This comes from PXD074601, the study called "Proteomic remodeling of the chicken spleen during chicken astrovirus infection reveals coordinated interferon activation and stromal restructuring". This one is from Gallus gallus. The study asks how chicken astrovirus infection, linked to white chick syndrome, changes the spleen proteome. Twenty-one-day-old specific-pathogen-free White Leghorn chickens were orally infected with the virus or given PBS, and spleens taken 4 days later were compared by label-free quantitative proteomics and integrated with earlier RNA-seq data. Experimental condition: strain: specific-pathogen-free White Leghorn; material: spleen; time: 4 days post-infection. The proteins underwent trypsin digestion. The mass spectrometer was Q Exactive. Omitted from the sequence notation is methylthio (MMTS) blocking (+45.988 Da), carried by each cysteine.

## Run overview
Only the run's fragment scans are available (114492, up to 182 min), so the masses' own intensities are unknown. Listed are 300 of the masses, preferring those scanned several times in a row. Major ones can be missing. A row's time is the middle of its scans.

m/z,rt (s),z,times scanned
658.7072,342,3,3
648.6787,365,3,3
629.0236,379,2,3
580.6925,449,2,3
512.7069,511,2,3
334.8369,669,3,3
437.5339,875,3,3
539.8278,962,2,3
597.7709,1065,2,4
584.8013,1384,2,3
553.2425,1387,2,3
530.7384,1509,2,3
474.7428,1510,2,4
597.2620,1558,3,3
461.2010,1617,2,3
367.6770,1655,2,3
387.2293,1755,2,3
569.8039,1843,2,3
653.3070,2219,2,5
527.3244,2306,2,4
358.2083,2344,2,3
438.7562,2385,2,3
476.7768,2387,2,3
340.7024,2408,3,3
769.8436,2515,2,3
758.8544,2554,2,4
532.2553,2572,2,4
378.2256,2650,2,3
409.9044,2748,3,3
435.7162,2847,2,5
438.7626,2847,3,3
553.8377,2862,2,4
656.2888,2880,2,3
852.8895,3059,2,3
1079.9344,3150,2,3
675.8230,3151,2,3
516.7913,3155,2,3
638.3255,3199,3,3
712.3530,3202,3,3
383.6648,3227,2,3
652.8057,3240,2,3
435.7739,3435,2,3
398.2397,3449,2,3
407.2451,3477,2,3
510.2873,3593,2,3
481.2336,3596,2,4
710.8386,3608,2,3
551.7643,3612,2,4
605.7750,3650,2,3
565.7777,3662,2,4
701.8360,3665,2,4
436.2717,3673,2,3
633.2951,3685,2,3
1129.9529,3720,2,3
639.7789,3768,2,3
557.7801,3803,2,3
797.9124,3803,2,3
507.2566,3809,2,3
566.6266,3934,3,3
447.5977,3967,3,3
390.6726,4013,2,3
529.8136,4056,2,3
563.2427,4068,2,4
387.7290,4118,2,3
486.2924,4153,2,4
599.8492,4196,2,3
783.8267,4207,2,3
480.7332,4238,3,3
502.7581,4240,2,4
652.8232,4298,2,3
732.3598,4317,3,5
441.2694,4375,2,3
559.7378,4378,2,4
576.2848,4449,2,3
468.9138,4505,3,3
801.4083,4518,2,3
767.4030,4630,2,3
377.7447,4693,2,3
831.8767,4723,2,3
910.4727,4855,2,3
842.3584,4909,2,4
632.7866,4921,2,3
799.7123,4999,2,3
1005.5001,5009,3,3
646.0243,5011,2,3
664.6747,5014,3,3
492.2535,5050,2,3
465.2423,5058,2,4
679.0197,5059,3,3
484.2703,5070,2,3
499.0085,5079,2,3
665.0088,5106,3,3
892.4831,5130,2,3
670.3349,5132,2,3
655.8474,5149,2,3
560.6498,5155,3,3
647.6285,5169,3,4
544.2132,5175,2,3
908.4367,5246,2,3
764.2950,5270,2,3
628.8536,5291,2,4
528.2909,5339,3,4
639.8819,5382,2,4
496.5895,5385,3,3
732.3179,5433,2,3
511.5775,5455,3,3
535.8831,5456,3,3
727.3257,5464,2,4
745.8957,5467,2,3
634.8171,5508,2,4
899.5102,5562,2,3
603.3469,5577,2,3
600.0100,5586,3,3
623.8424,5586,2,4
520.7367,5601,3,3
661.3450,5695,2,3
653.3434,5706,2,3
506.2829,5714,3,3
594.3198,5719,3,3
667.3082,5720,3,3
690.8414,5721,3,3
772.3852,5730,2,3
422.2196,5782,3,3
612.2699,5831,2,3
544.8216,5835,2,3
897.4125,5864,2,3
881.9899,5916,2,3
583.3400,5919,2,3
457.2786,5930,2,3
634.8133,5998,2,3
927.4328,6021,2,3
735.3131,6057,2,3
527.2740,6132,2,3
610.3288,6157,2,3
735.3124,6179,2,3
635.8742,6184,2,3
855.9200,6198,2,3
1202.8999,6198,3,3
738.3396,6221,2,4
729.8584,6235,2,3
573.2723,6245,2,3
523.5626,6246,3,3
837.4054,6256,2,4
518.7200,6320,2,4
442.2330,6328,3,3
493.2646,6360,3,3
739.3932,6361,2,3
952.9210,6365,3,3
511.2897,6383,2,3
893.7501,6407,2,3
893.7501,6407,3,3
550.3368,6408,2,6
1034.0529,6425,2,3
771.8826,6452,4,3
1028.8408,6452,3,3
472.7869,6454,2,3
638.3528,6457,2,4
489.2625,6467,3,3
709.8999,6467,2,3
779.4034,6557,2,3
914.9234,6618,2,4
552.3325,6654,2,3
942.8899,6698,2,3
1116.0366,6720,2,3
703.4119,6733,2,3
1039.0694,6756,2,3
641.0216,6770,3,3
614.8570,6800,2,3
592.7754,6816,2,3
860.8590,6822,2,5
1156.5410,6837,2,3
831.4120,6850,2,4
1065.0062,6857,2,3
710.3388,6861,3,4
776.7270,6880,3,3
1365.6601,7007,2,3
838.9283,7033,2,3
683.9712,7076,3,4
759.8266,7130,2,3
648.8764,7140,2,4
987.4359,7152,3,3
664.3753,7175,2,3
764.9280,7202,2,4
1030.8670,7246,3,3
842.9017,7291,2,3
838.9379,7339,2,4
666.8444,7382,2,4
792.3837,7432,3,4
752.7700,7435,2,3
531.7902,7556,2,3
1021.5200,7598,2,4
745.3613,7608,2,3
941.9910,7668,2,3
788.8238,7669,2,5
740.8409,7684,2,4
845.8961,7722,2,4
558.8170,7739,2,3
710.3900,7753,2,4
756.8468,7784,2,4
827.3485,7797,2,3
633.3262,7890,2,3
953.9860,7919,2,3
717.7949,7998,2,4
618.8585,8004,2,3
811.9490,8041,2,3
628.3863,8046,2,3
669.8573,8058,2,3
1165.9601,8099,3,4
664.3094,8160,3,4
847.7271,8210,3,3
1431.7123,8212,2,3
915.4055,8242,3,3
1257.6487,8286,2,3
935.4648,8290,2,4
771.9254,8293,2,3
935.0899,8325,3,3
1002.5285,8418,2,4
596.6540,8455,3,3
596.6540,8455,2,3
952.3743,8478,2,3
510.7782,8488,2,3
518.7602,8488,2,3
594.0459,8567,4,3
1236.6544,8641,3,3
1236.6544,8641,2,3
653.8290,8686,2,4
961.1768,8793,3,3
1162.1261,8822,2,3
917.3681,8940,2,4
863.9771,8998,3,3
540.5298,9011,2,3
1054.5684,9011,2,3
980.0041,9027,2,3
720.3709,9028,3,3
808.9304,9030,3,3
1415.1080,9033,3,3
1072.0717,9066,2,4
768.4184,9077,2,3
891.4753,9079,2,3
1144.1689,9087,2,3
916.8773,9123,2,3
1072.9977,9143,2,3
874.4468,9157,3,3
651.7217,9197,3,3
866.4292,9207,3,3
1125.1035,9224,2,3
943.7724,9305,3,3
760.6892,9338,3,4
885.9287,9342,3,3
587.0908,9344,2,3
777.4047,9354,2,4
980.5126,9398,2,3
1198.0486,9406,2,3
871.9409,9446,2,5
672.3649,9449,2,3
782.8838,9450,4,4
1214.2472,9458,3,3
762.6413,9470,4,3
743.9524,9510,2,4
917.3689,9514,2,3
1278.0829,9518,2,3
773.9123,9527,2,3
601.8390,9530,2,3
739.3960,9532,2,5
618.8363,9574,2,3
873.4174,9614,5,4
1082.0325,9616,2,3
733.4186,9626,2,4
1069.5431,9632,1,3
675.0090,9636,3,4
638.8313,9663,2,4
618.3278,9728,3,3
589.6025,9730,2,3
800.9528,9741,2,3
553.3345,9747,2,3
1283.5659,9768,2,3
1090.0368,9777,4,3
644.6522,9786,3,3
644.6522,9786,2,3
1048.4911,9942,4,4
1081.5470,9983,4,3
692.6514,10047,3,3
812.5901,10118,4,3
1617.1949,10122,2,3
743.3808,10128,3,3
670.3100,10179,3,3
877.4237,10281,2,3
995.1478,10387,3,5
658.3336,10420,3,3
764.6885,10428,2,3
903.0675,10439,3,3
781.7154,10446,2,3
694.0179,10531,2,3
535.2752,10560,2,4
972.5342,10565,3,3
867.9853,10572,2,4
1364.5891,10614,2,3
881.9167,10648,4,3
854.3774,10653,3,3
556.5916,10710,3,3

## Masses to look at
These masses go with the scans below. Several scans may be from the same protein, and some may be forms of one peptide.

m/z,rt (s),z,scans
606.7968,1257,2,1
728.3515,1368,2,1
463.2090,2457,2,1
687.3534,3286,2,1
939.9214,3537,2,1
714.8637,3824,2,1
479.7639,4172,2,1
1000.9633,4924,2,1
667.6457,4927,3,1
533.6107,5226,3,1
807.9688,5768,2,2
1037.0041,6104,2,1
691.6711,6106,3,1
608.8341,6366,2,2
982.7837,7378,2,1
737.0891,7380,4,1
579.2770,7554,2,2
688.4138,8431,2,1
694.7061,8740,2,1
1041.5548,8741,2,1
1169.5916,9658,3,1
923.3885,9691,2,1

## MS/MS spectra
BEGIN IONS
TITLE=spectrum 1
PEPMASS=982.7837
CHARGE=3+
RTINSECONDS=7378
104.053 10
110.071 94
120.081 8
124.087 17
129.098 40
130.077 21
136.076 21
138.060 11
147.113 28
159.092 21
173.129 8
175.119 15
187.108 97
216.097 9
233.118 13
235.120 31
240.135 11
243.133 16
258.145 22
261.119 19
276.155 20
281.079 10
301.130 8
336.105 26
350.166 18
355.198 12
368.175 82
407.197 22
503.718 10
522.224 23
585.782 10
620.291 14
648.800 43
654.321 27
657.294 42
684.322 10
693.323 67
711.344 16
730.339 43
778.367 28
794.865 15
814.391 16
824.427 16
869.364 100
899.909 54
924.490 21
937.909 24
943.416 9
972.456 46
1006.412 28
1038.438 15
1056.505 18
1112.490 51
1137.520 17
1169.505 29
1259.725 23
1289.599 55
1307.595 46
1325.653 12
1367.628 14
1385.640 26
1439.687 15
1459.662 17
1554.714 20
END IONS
Call: MVHPEKPQLGMIDNWYHPDCFVSR with an M+1 precursor
Certainty: high, 90%
From: Poly [ADP-ribose] polymerase 1 (PARP1, P26446)
Peak assignments:
mz,ion
104.053,imm(M)
110.071,imm(H)
120.081,imm(F)
136.076,imm(Y)
159.092,imm(W)
175.119,y1
233.118,b4++
350.166,b3-H2O
355.198,internal PEK
368.175,b3
503.718,y8++
657.294,y5
869.364,y7
1006.412,y8
1112.490,y18++
1169.505,y9
1289.599,y21++

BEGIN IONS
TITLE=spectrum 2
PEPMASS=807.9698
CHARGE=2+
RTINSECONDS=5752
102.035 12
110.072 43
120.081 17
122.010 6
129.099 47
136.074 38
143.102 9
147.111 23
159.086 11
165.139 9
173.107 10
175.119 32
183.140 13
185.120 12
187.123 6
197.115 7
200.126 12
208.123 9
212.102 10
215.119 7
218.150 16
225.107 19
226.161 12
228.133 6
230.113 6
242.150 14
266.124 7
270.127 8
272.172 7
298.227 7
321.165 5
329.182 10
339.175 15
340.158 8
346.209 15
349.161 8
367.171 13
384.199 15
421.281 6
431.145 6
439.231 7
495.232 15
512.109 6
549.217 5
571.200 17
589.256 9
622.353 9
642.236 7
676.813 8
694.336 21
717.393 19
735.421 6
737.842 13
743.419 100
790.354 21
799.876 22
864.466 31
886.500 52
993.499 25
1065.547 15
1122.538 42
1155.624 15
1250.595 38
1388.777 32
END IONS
Call: KPPLLSNLEYIQAK with an M+1 precursor
Certainty: very high, 99%
From: Poly [ADP-ribose] polymerase 1 (PARP1, P26446)
Peak assignments:
mz,ion
136.074,imm(Y)
147.111,y1
218.150,y2
329.182,y3-NH3
346.209,y3
421.281,internal PPLL
622.353,y5
743.419,y13++
864.466,y7
1065.547,y9
1155.624,b10
1388.777,y12

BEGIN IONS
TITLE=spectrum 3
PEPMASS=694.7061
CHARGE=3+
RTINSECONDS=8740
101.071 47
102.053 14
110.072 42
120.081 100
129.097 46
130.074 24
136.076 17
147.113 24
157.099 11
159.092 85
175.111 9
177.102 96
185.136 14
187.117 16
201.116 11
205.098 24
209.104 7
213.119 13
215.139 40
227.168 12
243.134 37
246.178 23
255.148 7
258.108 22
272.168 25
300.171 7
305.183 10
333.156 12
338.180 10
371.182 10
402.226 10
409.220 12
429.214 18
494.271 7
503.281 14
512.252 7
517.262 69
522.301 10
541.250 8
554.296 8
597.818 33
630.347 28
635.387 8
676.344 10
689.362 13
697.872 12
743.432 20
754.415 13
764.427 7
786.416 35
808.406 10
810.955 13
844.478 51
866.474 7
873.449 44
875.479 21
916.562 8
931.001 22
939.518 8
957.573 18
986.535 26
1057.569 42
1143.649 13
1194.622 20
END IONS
Call: GFQELLSLHAISPWGAEVK
Certainty: very high, 99%
From: Poly [ADP-ribose] polymerase 1 (PARP1, P26446)
Peak assignments:
mz,ion
101.071,imm(Q)
110.072,imm(H)
120.081,imm(F)
147.113,y1
159.092,imm(W)
177.102,a2
205.098,b2
209.104,internal HA
246.178,y2
258.108,internal QE
333.156,b3
338.180,internal SLH
409.220,internal SLHA
503.281,y5
597.818,y11++
689.362,y6
697.872,y13++
754.415,y14++
786.416,y7
810.955,y15++
866.474,y16-H2O++
873.449,y8
875.479,y16++
931.001,y17-NH3++
939.518,y17++
986.535,y9
1057.569,y10
1194.622,y11
Looks chimeric with: LEWLTLLPDASK, charge 2, m/z 693.39; its peaks: b2 243.134, y3 305.183, b3 429.214, y5 517.262, y6 630.347, y7 743.432, y8 844.478, y10 1143.649

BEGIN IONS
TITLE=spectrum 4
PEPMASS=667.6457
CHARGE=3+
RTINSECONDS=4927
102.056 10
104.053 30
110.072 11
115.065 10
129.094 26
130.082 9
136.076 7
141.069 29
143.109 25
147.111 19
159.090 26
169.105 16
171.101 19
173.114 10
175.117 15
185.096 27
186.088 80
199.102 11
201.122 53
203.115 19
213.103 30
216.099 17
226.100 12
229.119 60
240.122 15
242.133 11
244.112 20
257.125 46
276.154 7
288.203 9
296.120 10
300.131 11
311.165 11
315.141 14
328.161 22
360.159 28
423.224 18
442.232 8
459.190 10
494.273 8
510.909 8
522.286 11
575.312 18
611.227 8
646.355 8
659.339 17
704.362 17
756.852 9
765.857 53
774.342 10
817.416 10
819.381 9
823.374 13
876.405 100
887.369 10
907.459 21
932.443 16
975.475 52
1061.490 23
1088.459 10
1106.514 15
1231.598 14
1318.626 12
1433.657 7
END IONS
Call: GGAAVDPDSGLEDSAHVFEK
Certainty: very high, 99%
From: Poly [ADP-ribose] polymerase 1 (PARP1, P26446)
Peak assignments:
mz,ion
102.056,imm(E)
110.072,imm(H)
147.111,y1
186.088,b3
257.125,b4
276.154,y2
423.224,y3
522.286,y4
659.339,y5
756.852,y14-H2O++
765.857,y14++
817.416,y7
823.374,y15++
932.443,y8
1061.490,y9
1231.598,y11
1318.626,y12
1433.657,y13
Looks chimeric with: DLMVGDEASELR, charge 2, m/z 667.82; its peaks: y1 175.117, b2 229.119, y2 288.203, b3 360.159, y5 575.312, y6 704.362, y7 819.381, y8 876.405, y9 975.475, y10 1106.514

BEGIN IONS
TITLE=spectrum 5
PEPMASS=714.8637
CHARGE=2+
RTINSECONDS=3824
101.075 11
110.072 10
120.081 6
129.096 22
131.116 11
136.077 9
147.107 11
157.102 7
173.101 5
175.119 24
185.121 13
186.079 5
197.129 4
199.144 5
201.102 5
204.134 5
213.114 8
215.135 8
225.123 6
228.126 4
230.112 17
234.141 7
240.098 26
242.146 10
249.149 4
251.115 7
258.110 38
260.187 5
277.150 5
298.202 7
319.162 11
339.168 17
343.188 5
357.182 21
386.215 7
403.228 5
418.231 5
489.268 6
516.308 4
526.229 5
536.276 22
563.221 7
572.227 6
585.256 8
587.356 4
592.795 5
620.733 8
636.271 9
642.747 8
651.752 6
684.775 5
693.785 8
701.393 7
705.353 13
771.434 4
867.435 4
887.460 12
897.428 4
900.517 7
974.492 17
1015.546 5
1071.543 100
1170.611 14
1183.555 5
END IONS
Call: QEVPSGENAILDR with an M+1 precursor
Certainty: very high, 99%
From: Poly [ADP-ribose] polymerase 1 (PARP1, P26446)
Peak assignments:
mz,ion
175.119,y1
197.129,internal VP
230.112,a2
240.098,b2-H2O
258.110,b2
339.168,b3-H2O
357.182,b3
403.228,y3
516.308,y4
536.276,y10++
587.356,y5
701.393,y6
705.353,precursor-H2O++
887.460,y8
974.492,y9
1071.543,y10
1170.611,y11

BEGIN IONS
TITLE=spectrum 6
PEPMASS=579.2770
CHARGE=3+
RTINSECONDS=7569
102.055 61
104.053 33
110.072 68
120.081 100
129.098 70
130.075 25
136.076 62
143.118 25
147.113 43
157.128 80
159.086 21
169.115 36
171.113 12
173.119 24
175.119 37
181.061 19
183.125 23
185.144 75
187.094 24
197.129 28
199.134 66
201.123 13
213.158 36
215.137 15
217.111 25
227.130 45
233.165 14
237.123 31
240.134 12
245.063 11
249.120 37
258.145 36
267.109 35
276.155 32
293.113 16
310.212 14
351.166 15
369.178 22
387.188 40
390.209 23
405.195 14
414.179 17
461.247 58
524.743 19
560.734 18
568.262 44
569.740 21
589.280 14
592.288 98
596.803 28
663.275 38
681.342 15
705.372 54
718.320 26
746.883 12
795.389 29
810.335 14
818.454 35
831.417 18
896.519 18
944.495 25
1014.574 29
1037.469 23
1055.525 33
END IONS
Call: EDAVEHFLNLYEEK
Certainty: very high, 99%
From: Poly [ADP-ribose] polymerase 1 (PARP1, P26446)
Peak assignments:
mz,ion
102.055,a1
110.072,imm(H)
120.081,imm(F)
136.076,imm(Y)
147.113,y1
258.145,y2-H2O
276.155,y2
387.188,y3-H2O
405.195,y3
414.179,internal EHF
568.262,y4
596.803,y9++
663.275,b6-H2O
681.342,y5
795.389,y6
810.335,b7-H2O
1037.469,b9-H2O
1055.525,y8

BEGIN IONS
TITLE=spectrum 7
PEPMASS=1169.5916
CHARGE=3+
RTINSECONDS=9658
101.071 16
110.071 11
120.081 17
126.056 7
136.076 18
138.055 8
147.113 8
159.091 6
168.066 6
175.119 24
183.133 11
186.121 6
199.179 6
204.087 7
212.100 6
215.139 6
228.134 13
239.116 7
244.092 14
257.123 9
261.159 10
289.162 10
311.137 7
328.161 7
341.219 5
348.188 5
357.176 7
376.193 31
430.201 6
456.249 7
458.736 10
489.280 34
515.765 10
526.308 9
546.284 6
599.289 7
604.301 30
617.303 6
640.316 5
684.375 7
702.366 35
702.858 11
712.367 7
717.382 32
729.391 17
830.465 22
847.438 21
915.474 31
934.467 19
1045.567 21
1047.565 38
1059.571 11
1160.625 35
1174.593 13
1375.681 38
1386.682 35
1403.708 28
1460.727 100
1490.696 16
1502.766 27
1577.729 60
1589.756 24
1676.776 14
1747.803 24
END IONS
Call: RQIQSAYSILNEVQQAVSDGGSESQILDLSNR with an M+1 precursor
Certainty: very high, 99%
From: Poly [ADP-ribose] polymerase 1 (PARP1, P26446)
Peak assignments:
mz,ion
101.071,imm(Q)
136.076,imm(Y)
175.119,y1
228.134,internal LN
244.092,internal NE
257.123,internal QQ
289.162,y2
328.161,internal QQA
341.219,internal ILN
357.176,internal LNE
376.193,y3
458.736,b8-H2O++
489.280,y4
515.765,b9-NH3++
526.308,b4
604.301,y5
684.375,b6
702.366,b12++
717.382,y6
830.465,y7
847.438,b7
915.474,b16++
934.467,b8
1045.567,y9
1047.565,b9
1160.625,b10
1174.593,y10
1375.681,y13
1386.682,b12-NH3
1403.708,b12
1490.696,y14
1502.766,b13
1577.729,y15
1676.776,y16
1747.803,y17

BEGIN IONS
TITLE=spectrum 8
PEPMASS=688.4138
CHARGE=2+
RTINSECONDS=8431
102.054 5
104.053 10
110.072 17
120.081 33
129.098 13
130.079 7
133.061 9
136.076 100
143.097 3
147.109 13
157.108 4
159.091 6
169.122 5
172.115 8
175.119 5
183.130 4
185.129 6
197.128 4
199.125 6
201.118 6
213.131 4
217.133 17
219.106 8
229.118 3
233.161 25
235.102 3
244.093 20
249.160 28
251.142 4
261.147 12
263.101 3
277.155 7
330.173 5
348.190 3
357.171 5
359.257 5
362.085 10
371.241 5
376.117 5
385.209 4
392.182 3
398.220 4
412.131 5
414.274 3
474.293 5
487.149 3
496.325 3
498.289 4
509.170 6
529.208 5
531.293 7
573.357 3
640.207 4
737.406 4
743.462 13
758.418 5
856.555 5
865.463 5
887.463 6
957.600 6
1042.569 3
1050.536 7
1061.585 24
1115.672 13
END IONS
Call: IFSATLGLVDIVK
Certainty: very high, 99%
From: Poly [ADP-ribose] polymerase 1 (PARP1, P26446)
Peak assignments:
mz,ion
120.081,imm(F)
233.161,a2
348.190,b3
474.293,y4
573.357,y5
743.462,y7
856.555,y8
957.600,y9
1115.672,y11

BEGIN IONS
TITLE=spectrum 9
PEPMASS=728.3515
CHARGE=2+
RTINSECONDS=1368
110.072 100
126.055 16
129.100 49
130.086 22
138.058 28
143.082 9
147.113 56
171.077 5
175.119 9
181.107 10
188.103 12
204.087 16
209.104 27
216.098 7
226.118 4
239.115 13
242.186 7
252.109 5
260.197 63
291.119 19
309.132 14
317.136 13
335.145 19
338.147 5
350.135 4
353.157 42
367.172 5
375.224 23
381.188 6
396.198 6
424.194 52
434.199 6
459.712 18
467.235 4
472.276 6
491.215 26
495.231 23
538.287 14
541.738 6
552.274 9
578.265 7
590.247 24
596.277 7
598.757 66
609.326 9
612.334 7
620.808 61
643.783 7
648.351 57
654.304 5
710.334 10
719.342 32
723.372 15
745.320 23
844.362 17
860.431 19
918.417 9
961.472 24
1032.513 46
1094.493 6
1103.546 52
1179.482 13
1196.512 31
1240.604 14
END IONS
Call: NTHAATHNAYDLK
Certainty: very high, 99%
From: Poly [ADP-ribose] polymerase 1 (PARP1, P26446)
Peak assignments:
mz,ion
110.072,imm(H)
130.086,y1-NH3
143.082,internal AA
147.113,y1
181.107,internal HA-CO
188.103,a2
209.104,internal HA
216.098,b2
239.115,internal TH
242.186,y2-H2O
252.109,internal HN
260.197,y2
335.145,b3-H2O
350.135,internal AYD
353.157,b3
367.172,b7++
375.224,y3
381.188,internal THAA
396.198,a4
424.194,b4
459.712,b9++
467.235,a5
495.231,b5
538.287,y4
552.274,y10++
578.265,b6-H2O
590.247,b11-NH3++
596.277,b6
598.757,b11++
609.326,y5
620.808,y11++
719.342,precursor-H2O++
723.372,y6
860.431,y7
918.417,b9
961.472,y8
1032.513,y9
1103.546,y10
1179.482,b11-NH3
1196.512,b11
1240.604,y11

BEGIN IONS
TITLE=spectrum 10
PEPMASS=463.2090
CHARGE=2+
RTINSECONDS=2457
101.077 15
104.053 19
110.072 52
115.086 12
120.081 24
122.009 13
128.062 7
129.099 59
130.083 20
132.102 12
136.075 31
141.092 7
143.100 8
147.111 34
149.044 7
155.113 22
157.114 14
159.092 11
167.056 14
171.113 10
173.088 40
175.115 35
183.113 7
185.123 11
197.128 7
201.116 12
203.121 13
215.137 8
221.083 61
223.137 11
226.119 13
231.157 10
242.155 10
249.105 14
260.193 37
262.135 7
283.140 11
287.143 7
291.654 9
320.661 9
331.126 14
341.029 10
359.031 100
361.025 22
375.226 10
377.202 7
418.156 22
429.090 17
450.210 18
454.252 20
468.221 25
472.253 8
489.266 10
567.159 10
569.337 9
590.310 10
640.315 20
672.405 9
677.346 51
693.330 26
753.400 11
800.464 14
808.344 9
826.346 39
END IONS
Call: VCSTNDLK
Certainty: very high, 99%
From: Poly [ADP-ribose] polymerase 1 (PARP1, P26446)
Peak assignments:
mz,ion
147.111,y1
260.193,y2
287.143,y5-NH3++
375.226,y3
489.266,y4
590.310,y5
677.346,y6
808.344,y7-H2O
826.346,y7

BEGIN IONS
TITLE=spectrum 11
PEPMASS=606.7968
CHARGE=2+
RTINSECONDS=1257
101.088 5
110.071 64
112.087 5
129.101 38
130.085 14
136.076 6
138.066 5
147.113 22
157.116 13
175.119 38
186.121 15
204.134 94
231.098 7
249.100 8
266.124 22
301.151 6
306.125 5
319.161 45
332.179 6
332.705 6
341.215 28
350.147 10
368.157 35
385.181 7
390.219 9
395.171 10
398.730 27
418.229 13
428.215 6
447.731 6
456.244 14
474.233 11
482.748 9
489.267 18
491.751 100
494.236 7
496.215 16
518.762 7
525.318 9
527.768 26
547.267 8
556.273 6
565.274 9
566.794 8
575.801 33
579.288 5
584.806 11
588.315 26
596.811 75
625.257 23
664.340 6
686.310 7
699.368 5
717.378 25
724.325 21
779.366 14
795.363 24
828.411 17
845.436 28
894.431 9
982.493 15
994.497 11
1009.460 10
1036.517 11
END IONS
Call: TEHQEVAVDGK
Certainty: very high, 99%
From: Poly [ADP-ribose] polymerase 1 (PARP1, P26446)
Peak assignments:
mz,ion
110.071,imm(H)
129.101,y1-H2O
130.085,y1-NH3
147.113,y1
204.134,y2
231.098,b2
266.124,internal HQ
301.151,y3-H2O
319.161,y3
350.147,b3-H2O
368.157,b3
395.171,internal EHQ
418.229,y4
428.215,internal QEVA
482.748,y9-H2O++
489.267,y5
491.751,y9++
494.236,internal HQEV
496.215,b4
547.267,y10-H2O++
556.273,y10++
625.257,b5
699.368,y7-H2O
717.378,y7
724.325,b6
795.363,b7
828.411,y8-NH3
845.436,y8
894.431,b8
982.493,y9
1009.460,b9

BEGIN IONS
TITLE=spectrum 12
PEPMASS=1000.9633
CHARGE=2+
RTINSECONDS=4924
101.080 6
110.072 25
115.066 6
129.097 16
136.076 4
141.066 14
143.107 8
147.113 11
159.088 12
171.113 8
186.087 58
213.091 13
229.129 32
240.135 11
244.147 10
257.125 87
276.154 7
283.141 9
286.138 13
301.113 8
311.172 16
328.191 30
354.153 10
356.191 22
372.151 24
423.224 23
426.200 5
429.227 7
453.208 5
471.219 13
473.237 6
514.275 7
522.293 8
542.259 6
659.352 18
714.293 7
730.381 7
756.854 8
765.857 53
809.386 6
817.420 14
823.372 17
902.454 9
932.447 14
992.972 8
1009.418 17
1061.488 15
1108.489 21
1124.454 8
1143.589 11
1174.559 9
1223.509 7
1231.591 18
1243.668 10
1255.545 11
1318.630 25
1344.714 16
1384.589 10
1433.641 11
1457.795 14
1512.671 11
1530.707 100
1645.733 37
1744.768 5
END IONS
Same neutral mass as scan 4, in a different charge state and at about the same time. Recurring here: that scan's y7, y8, y9, y11, y12, y13, y14++ and y15++.
Call: GGAAVDPDSGLEDSAHVFEK
Certainty: very high, 99%
From: Poly [ADP-ribose] polymerase 1 (PARP1, P26446)
Peak assignments:
mz,ion
110.072,imm(H)
147.113,y1
171.113,internal AV
186.087,b3
229.129,a4
257.125,b4
276.154,y2
286.138,internal AVD
356.191,b5
423.224,y3
453.208,b6-H2O
471.219,b6
522.293,y4
659.352,y5
730.381,y6
756.854,y14-H2O++
765.857,y14++
817.420,y7
823.372,y15++
932.447,y8
1061.488,y9
1231.591,y11
1318.630,y12
1433.641,y13
1530.707,y14
1645.733,y15

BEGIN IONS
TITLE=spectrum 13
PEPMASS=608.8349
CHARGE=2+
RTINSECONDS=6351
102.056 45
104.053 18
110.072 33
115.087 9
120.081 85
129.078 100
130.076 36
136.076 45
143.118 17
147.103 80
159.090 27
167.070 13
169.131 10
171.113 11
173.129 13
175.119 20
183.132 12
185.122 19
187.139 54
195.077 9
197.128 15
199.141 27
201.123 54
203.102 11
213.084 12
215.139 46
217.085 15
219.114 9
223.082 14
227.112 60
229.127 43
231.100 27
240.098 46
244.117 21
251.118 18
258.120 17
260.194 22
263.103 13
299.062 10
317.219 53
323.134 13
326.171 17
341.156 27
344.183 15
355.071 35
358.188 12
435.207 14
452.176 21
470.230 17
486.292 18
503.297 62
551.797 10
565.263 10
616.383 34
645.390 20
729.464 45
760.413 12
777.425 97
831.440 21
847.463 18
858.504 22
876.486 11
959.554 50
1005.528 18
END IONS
Call: EQTELIWGIK
Certainty: high, 95%
From: Poly [ADP-ribose] polymerase 1 (PARP1, P26446)
Peak assignments:
mz,ion
102.056,a1
159.090,imm(W)
240.098,b2-H2O
260.194,y2
317.219,y3
326.171,internal TEL-H2O
344.183,internal TEL
503.297,y4
616.383,y5
729.464,y6
858.504,y7
959.554,y8

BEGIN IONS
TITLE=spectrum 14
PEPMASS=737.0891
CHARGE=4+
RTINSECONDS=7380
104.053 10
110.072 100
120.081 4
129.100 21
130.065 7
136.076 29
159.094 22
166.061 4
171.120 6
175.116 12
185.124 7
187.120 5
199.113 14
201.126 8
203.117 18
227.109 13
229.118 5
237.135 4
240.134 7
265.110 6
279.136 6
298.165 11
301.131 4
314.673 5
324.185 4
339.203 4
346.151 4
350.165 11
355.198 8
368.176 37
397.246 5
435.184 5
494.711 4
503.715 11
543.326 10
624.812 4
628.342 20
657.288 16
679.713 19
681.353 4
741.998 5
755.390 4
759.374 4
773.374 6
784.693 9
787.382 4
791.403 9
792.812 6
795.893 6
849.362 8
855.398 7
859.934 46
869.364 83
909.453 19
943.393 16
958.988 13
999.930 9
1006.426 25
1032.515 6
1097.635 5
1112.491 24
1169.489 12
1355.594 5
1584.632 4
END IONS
Call: MVHPEKPQLGMIDNWYHPDCFVSR
Certainty: very high, 99%
From: Poly [ADP-ribose] polymerase 1 (PARP1, P26446)
Peak assignments:
mz,ion
104.053,imm(M)
110.072,imm(H)
120.081,imm(F)
136.076,imm(Y)
159.094,imm(W)
175.116,y1
203.117,a2
229.118,internal ID
237.135,internal VH
301.131,internal NW
339.203,internal PQL
350.165,b3-H2O
355.198,internal PEK
368.176,b3
435.184,y7++
494.711,y8-H2O++
503.715,y8++
624.812,b11++
657.288,y5
681.353,b12++
741.998,y18+++
784.693,y19+++
787.382,b14-NH3++
792.812,y12++
795.893,b14++
849.362,y13++
869.364,y7
943.393,y15++
999.930,y16++
1006.426,y8
1112.491,y18++
1169.489,y9
1584.632,y12

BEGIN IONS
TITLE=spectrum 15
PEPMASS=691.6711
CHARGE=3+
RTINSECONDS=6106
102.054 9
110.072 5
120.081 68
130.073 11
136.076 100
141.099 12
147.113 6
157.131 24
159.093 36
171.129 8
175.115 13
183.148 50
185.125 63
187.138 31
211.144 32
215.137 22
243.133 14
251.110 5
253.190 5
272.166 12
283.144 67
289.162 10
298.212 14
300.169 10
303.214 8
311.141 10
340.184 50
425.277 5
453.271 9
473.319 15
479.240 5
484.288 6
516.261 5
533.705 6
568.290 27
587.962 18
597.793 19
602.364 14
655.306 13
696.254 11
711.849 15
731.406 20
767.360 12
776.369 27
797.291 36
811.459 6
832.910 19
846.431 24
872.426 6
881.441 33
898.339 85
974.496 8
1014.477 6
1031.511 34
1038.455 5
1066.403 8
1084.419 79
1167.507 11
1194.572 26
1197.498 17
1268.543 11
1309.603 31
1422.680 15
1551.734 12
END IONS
Call: FYPLEIDYGQDEEAVRK with an M+1 precursor
Certainty: very high, 99%
From: Poly [ADP-ribose] polymerase 1 (PARP1, P26446)
Peak assignments:
mz,ion
102.054,imm(E)
120.081,imm(F)
136.076,imm(Y)
147.113,y1
183.148,internal PL-CO
211.144,internal PL
215.137,internal LE-CO
243.133,internal LE
283.144,a2
303.214,y2
311.141,b2
453.271,internal PLEI
473.319,y4
479.240,y8-NH3++
516.261,y9++
587.962,y15+++
597.793,y10++
602.364,y5
655.306,y11++
711.849,y12++
731.406,y6
767.360,y13-H2O++
776.369,y13++
832.910,y14++
846.431,y7
872.426,y15-H2O++
881.441,y15++
974.496,y8
1014.477,y9-NH3
1031.511,y9
1194.572,y10
1309.603,y11
1422.680,y12
1551.734,y13

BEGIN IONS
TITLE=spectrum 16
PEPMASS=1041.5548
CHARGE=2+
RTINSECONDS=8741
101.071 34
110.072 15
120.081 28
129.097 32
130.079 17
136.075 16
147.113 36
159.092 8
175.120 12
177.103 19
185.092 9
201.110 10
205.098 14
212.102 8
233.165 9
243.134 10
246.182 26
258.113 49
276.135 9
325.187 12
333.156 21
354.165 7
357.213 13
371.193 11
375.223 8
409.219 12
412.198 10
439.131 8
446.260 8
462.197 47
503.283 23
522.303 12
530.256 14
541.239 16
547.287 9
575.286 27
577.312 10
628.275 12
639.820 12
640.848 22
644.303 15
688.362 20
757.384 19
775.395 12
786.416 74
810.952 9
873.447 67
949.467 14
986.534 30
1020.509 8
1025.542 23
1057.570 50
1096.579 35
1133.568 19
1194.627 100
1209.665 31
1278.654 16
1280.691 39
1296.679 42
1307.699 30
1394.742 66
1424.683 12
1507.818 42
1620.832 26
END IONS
Same neutral mass as scan 3, at another charge and at about the same time. The peaks in common include scan 3's y2, y5, y7, y8, y9, y10, y11 and y15++.
Call: GFQELLSLHAISPWGAEVK
Certainty: very high, 99%
From: Poly [ADP-ribose] polymerase 1 (PARP1, P26446)
Peak assignments:
mz,ion
101.071,imm(Q)
110.072,imm(H)
120.081,imm(F)
147.113,y1
159.092,imm(W)
177.103,a2
185.092,internal SP
205.098,b2
243.134,internal EL
246.182,y2
276.135,internal FQ
333.156,b3
357.213,y3-H2O
371.193,internal QEL
375.223,y3
409.219,internal SLHA
412.198,internal PWGA
446.260,y4
462.197,b4
503.283,y5
541.239,internal PWGAE
547.287,a5
575.286,b5
688.362,b6
757.384,b7-H2O
775.395,b7
786.416,y7
810.952,y15++
873.447,y8
986.534,y9
1025.542,b9
1057.570,y10
1096.579,b10
1194.627,y11
1209.665,b11
1296.679,b12
1307.699,y12
1394.742,y13
1507.818,y14

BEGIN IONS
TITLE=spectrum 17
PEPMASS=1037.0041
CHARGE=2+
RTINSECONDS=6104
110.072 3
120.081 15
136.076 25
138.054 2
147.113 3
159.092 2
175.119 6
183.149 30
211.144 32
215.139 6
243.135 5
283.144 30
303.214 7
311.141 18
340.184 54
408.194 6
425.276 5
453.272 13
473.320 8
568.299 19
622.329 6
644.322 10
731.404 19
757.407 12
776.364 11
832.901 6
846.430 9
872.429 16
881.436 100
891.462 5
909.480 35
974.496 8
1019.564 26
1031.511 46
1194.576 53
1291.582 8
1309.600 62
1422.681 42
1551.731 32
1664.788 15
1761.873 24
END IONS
Call: FYPLEIDYGQDEEAVRK with an M+1 precursor
Certainty: very high, 99%
From: Poly [ADP-ribose] polymerase 1 (PARP1, P26446)
Peak assignments:
mz,ion
120.081,imm(F)
136.076,imm(Y)
147.113,y1
183.149,internal PL-CO
211.144,internal PL
215.139,internal LE-CO
243.135,internal LE
283.144,a2
303.214,y2
311.141,b2
340.184,internal PLE
408.194,b3
453.272,internal PLEI
473.320,y4
568.299,internal PLEID
731.404,y6
776.364,y13++
832.901,y14++
846.430,y7
872.429,y15-H2O++
881.436,y15++
974.496,y8
1031.511,y9
1194.576,y10
1291.582,y11-H2O
1309.600,y11
1422.681,y12
1551.731,y13
1761.873,y15

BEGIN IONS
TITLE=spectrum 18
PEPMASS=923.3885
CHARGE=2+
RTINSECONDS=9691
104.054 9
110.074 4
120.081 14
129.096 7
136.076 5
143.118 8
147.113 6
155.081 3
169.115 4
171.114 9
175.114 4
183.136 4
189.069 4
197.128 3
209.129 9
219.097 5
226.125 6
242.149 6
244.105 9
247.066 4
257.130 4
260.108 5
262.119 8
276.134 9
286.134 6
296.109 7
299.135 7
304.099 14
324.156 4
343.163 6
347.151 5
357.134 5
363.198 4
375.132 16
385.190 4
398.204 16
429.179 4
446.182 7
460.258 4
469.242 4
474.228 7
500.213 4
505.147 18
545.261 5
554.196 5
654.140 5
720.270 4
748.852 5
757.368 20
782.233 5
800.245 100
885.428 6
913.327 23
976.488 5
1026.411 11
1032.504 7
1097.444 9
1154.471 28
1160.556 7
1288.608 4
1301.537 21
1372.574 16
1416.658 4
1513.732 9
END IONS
Call: VADGMAFGALLPCEECK
Certainty: very high, 99%
From: Poly [ADP-ribose] polymerase 1 (PARP1, P26446)
Peak assignments:
mz,ion
104.054,imm(M)
120.081,imm(F)
143.118,a2
147.113,y1
171.114,b2
189.069,internal GM
242.149,internal GAL
260.108,internal GMA
276.134,internal AFG
296.109,y2
304.099,internal DGM
343.163,b4
375.132,internal ADGM
554.196,y4
654.140,internal PCEEC
782.233,y6-H2O
800.245,y6
913.327,y7
1026.411,y8
1097.444,y9
1154.471,y10
1301.537,y11
1372.574,y12

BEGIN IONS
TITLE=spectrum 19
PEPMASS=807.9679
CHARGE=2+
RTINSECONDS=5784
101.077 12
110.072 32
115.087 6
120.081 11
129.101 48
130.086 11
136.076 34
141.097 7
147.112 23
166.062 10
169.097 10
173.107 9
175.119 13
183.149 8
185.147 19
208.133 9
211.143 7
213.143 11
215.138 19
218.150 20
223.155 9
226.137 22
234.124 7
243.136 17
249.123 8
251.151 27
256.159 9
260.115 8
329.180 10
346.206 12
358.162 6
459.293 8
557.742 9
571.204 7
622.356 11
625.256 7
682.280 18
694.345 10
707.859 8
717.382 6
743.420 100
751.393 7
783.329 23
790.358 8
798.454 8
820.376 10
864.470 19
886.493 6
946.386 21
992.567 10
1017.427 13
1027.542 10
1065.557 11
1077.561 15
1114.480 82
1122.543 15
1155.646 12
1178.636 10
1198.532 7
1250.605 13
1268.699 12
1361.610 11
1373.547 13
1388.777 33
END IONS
Call: KPPLLSNLEYIQAK with an M+1 precursor
Certainty: very high, 99%
From: Poly [ADP-ribose] polymerase 1 (PARP1, P26446)
Peak assignments:
mz,ion
129.101,y1-H2O
130.086,y1-NH3
136.076,imm(Y)
147.112,y1
218.150,y2
329.180,y3-NH3
346.206,y3
459.293,y4
622.356,y5
743.420,y13++
751.393,y6
798.454,precursor-H2O++
864.470,y7
992.567,b9
1065.557,y9
1155.646,b10
1178.636,y10
1388.777,y12

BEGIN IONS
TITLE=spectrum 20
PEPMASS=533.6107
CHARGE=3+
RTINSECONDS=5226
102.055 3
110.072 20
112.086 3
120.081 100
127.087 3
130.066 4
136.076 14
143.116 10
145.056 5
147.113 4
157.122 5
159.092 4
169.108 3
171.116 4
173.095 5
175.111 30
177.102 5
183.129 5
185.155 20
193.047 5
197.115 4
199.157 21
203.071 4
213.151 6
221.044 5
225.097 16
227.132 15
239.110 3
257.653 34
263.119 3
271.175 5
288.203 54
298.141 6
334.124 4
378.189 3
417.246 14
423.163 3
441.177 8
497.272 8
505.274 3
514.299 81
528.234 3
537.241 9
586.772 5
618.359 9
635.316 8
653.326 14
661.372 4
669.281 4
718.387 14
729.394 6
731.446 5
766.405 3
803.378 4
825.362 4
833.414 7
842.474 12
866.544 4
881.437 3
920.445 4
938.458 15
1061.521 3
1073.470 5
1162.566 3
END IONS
Call: IVSHTDIDGFPELR
Certainty: very high, 99%
From: Poly [ADP-ribose] polymerase 1 (PARP1, P26446)
Peak assignments:
mz,ion
102.055,imm(E)
110.072,imm(H)
112.086,imm(R-NH3)
120.081,imm(F)
225.097,internal SH
257.653,y4++
271.175,y2-NH3
288.203,y2
417.246,y3
497.272,y4-NH3
514.299,y4
635.316,b6-H2O
653.326,b6
661.372,y5
718.387,y6
766.405,b7
833.414,y7
881.437,b8
920.445,b9-H2O
938.458,b9
1061.521,y9
1162.566,y10

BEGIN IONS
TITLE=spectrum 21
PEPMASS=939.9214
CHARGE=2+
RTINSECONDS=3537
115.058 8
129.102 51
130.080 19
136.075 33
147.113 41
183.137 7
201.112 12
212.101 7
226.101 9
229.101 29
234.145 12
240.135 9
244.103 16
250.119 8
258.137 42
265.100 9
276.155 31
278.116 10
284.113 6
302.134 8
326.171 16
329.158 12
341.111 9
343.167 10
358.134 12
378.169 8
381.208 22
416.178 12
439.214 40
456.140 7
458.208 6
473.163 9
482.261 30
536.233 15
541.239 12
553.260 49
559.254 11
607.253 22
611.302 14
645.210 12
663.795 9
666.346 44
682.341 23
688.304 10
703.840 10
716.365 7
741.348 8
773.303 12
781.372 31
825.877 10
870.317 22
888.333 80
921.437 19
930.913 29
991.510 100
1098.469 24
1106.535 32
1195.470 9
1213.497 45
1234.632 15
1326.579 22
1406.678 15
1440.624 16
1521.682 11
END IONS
Call: GGNEDGDKDPIDINYEK
Certainty: very high, 99%
From: Poly [ADP-ribose] polymerase 1 (PARP1, P26446)
Peak assignments:
mz,ion
129.102,y1-H2O
136.075,imm(Y)
147.113,y1
276.155,y2
326.171,internal DPI
341.111,b4-NH3
358.134,b4
416.178,internal DGDK
439.214,y3
456.140,b5-NH3
473.163,b5
536.233,y4-NH3
553.260,y4
607.253,b12++
645.210,b7
663.795,b13++
666.346,y5
703.840,y12++
716.365,internal PIDINY
773.303,b8
781.372,y6
825.877,y14++
870.317,b9-H2O
888.333,b9
930.913,precursor-H2O++
991.510,y8
1098.469,b11
1106.535,y9
1213.497,b12
1234.632,y10
1326.579,b13
1406.678,y12
1440.624,b14

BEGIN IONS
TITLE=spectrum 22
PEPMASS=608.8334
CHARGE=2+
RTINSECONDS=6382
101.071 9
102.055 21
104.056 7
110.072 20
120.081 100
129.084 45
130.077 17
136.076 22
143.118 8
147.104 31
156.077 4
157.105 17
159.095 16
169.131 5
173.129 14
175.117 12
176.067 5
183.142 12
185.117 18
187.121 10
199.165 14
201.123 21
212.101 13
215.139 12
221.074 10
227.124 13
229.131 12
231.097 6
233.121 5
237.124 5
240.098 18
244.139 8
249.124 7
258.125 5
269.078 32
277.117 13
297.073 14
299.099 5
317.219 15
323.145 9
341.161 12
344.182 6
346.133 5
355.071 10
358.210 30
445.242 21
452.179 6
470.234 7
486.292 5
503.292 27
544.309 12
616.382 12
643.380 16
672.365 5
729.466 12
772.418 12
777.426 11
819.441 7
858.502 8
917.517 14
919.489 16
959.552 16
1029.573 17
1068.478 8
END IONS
The same precursor as scan 13. Shared peaks include that scan's y3, y4, y5, y6, y7 and y8.
Call: EQTELIWGIK
Certainty: high, 95%
From: Poly [ADP-ribose] polymerase 1 (PARP1, P26446)
Peak assignments:
mz,ion
101.071,imm(Q)
102.055,a1
159.095,imm(W)
240.098,b2-H2O
317.219,y3
503.292,y4
544.309,y9++
616.382,y5
729.466,y6
858.502,y7
959.552,y8
Looks chimeric with: FCFEVVSPNK, charge 2, m/z 608.28; its peaks: b2 297.073, y3 358.210, y4 445.242, y7 772.418, y8 919.489, y9 1068.478

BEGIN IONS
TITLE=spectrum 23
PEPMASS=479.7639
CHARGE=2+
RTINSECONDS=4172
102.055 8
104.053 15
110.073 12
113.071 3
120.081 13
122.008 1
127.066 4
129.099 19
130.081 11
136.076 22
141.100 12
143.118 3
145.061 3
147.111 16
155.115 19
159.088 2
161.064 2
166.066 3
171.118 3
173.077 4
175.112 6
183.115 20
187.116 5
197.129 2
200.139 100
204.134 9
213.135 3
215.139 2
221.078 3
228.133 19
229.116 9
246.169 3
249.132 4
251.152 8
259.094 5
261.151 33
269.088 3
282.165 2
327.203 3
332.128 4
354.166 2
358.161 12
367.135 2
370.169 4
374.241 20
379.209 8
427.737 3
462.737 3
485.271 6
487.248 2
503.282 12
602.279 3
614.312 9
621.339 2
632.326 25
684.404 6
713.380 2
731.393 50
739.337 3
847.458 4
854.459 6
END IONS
Call: NIVEELGGK
Certainty: very high, 99%
From: Poly [ADP-ribose] polymerase 1 (PARP1, P26446)
Peak assignments:
mz,ion
102.055,imm(E)
147.111,y1
200.139,a2
204.134,y2
228.133,b2
229.116,internal VE
259.094,internal EE
327.203,b3
358.161,internal VEE
374.241,y4
485.271,y5-H2O
503.282,y5
614.312,y6-H2O
632.326,y6
713.380,y7-H2O
731.393,y7

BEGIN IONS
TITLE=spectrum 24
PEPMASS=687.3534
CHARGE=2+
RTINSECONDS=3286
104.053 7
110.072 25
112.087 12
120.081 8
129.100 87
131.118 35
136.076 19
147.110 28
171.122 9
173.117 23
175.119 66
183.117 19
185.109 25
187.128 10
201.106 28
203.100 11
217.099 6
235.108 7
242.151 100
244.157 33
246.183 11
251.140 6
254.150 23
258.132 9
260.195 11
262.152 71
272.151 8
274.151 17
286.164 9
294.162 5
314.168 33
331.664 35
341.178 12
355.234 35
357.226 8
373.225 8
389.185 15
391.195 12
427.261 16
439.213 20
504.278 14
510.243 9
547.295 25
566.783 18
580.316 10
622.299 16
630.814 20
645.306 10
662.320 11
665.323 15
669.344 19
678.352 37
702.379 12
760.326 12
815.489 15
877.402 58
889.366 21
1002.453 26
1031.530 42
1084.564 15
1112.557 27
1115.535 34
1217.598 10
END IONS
Call: LQLLEDDRESR
Certainty: very high, 99%
From: Poly [ADP-ribose] polymerase 1 (PARP1, P26446)
Peak assignments:
mz,ion
112.087,imm(R-NH3)
175.119,y1
242.151,b2
262.152,y2
331.664,y5++
355.234,b3
391.195,y3
510.243,y8++
547.295,y4
566.783,y9++
622.299,y10-NH3++
630.814,y10++
662.320,y5
678.352,precursor-H2O++
760.326,y6-NH3
889.366,y7-NH3
1002.453,y8-NH3
1084.564,a9
1112.557,b9
1115.535,y9-NH3

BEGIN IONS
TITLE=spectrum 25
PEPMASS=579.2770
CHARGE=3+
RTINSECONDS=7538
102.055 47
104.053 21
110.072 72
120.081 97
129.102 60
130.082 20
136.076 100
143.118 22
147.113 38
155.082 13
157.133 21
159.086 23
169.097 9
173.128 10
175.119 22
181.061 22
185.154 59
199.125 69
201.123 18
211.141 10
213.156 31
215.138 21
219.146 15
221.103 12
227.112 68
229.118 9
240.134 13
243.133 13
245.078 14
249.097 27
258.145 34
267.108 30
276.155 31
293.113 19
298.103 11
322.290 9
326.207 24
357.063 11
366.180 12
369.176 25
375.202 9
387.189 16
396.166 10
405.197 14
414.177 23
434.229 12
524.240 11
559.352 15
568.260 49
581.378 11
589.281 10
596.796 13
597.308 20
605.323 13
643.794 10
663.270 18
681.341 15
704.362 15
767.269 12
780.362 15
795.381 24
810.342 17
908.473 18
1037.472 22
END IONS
The same precursor as scan 6. The peaks in common include scan 6's y1, y2, y3, y4, y5, y6 and y9++.
Call: EDAVEHFLNLYEEK
Certainty: very high, 99%
From: Poly [ADP-ribose] polymerase 1 (PARP1, P26446)
Peak assignments:
mz,ion
102.055,a1
110.072,imm(H)
120.081,imm(F)
129.102,y1-H2O
136.076,imm(Y)
147.113,y1
201.123,internal VE-CO
229.118,internal VE
245.078,b2
249.097,internal EH-H2O
258.145,y2-H2O
267.108,internal EH
276.155,y2
293.113,internal YE
298.103,b3-H2O
375.202,internal FLN
387.189,y3-H2O
396.166,internal EHF-H2O
405.197,y3
414.177,internal EHF
568.260,y4
596.796,y9++
663.270,b6-H2O
681.341,y5
795.381,y6
810.342,b7-H2O
908.473,y7
1037.472,b9-H2O

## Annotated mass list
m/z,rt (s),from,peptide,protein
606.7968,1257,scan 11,TEHQEVAVDGK,PARP1
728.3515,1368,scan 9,NTHAATHNAYDLK,PARP1
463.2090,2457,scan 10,VCSTNDLK,PARP1
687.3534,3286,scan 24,LQLLEDDRESR,PARP1
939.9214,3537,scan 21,GGNEDGDKDPIDINYEK,PARP1
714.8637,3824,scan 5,QEVPSGENAILDR with an M+1 precursor,PARP1
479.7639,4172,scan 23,NIVEELGGK,PARP1
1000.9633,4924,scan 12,GGAAVDPDSGLEDSAHVFEK,PARP1
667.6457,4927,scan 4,GGAAVDPDSGLEDSAHVFEK,PARP1
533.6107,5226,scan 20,IVSHTDIDGFPELR,PARP1
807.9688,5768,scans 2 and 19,KPPLLSNLEYIQAK with an M+1 precursor,PARP1
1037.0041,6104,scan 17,FYPLEIDYGQDEEAVRK with an M+1 precursor,PARP1
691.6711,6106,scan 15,FYPLEIDYGQDEEAVRK with an M+1 precursor,PARP1
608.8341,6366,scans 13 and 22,EQTELIWGIK,PARP1
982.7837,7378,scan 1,MVHPEKPQLGMIDNWYHPDCFVSR with an M+1 precursor,PARP1
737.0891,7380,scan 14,MVHPEKPQLGMIDNWYHPDCFVSR,PARP1
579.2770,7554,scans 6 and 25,EDAVEHFLNLYEEK,PARP1
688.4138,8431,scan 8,IFSATLGLVDIVK,PARP1
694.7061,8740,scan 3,GFQELLSLHAISPWGAEVK,PARP1
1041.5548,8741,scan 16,GFQELLSLHAISPWGAEVK,PARP1
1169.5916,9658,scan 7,RQIQSAYSILNEVQQAVSDGGSESQILDLSNR with an M+1 precursor,PARP1
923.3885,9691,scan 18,VADGMAFGALLPCEECK,PARP1

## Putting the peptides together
- Scans 1, 2, 3, 4, 5, 6, 7, 8, 9, 10, 11, 12, 13, 14, 15, 16, 17, 18, 19, 20, 21, 22, 23, 24 and 25: 18 peptides of Poly [ADP-ribose] polymerase 1 (PARP1, P26446). These scans cover residues 63-76, 143-166, 239-248, 254-261, 269-298, 407-415, 465-494, 526-545, 549-561, 569-579, 605-618, 635-651, 701-732, 745-758, 777-793 and 817-829 of its 1011 residues.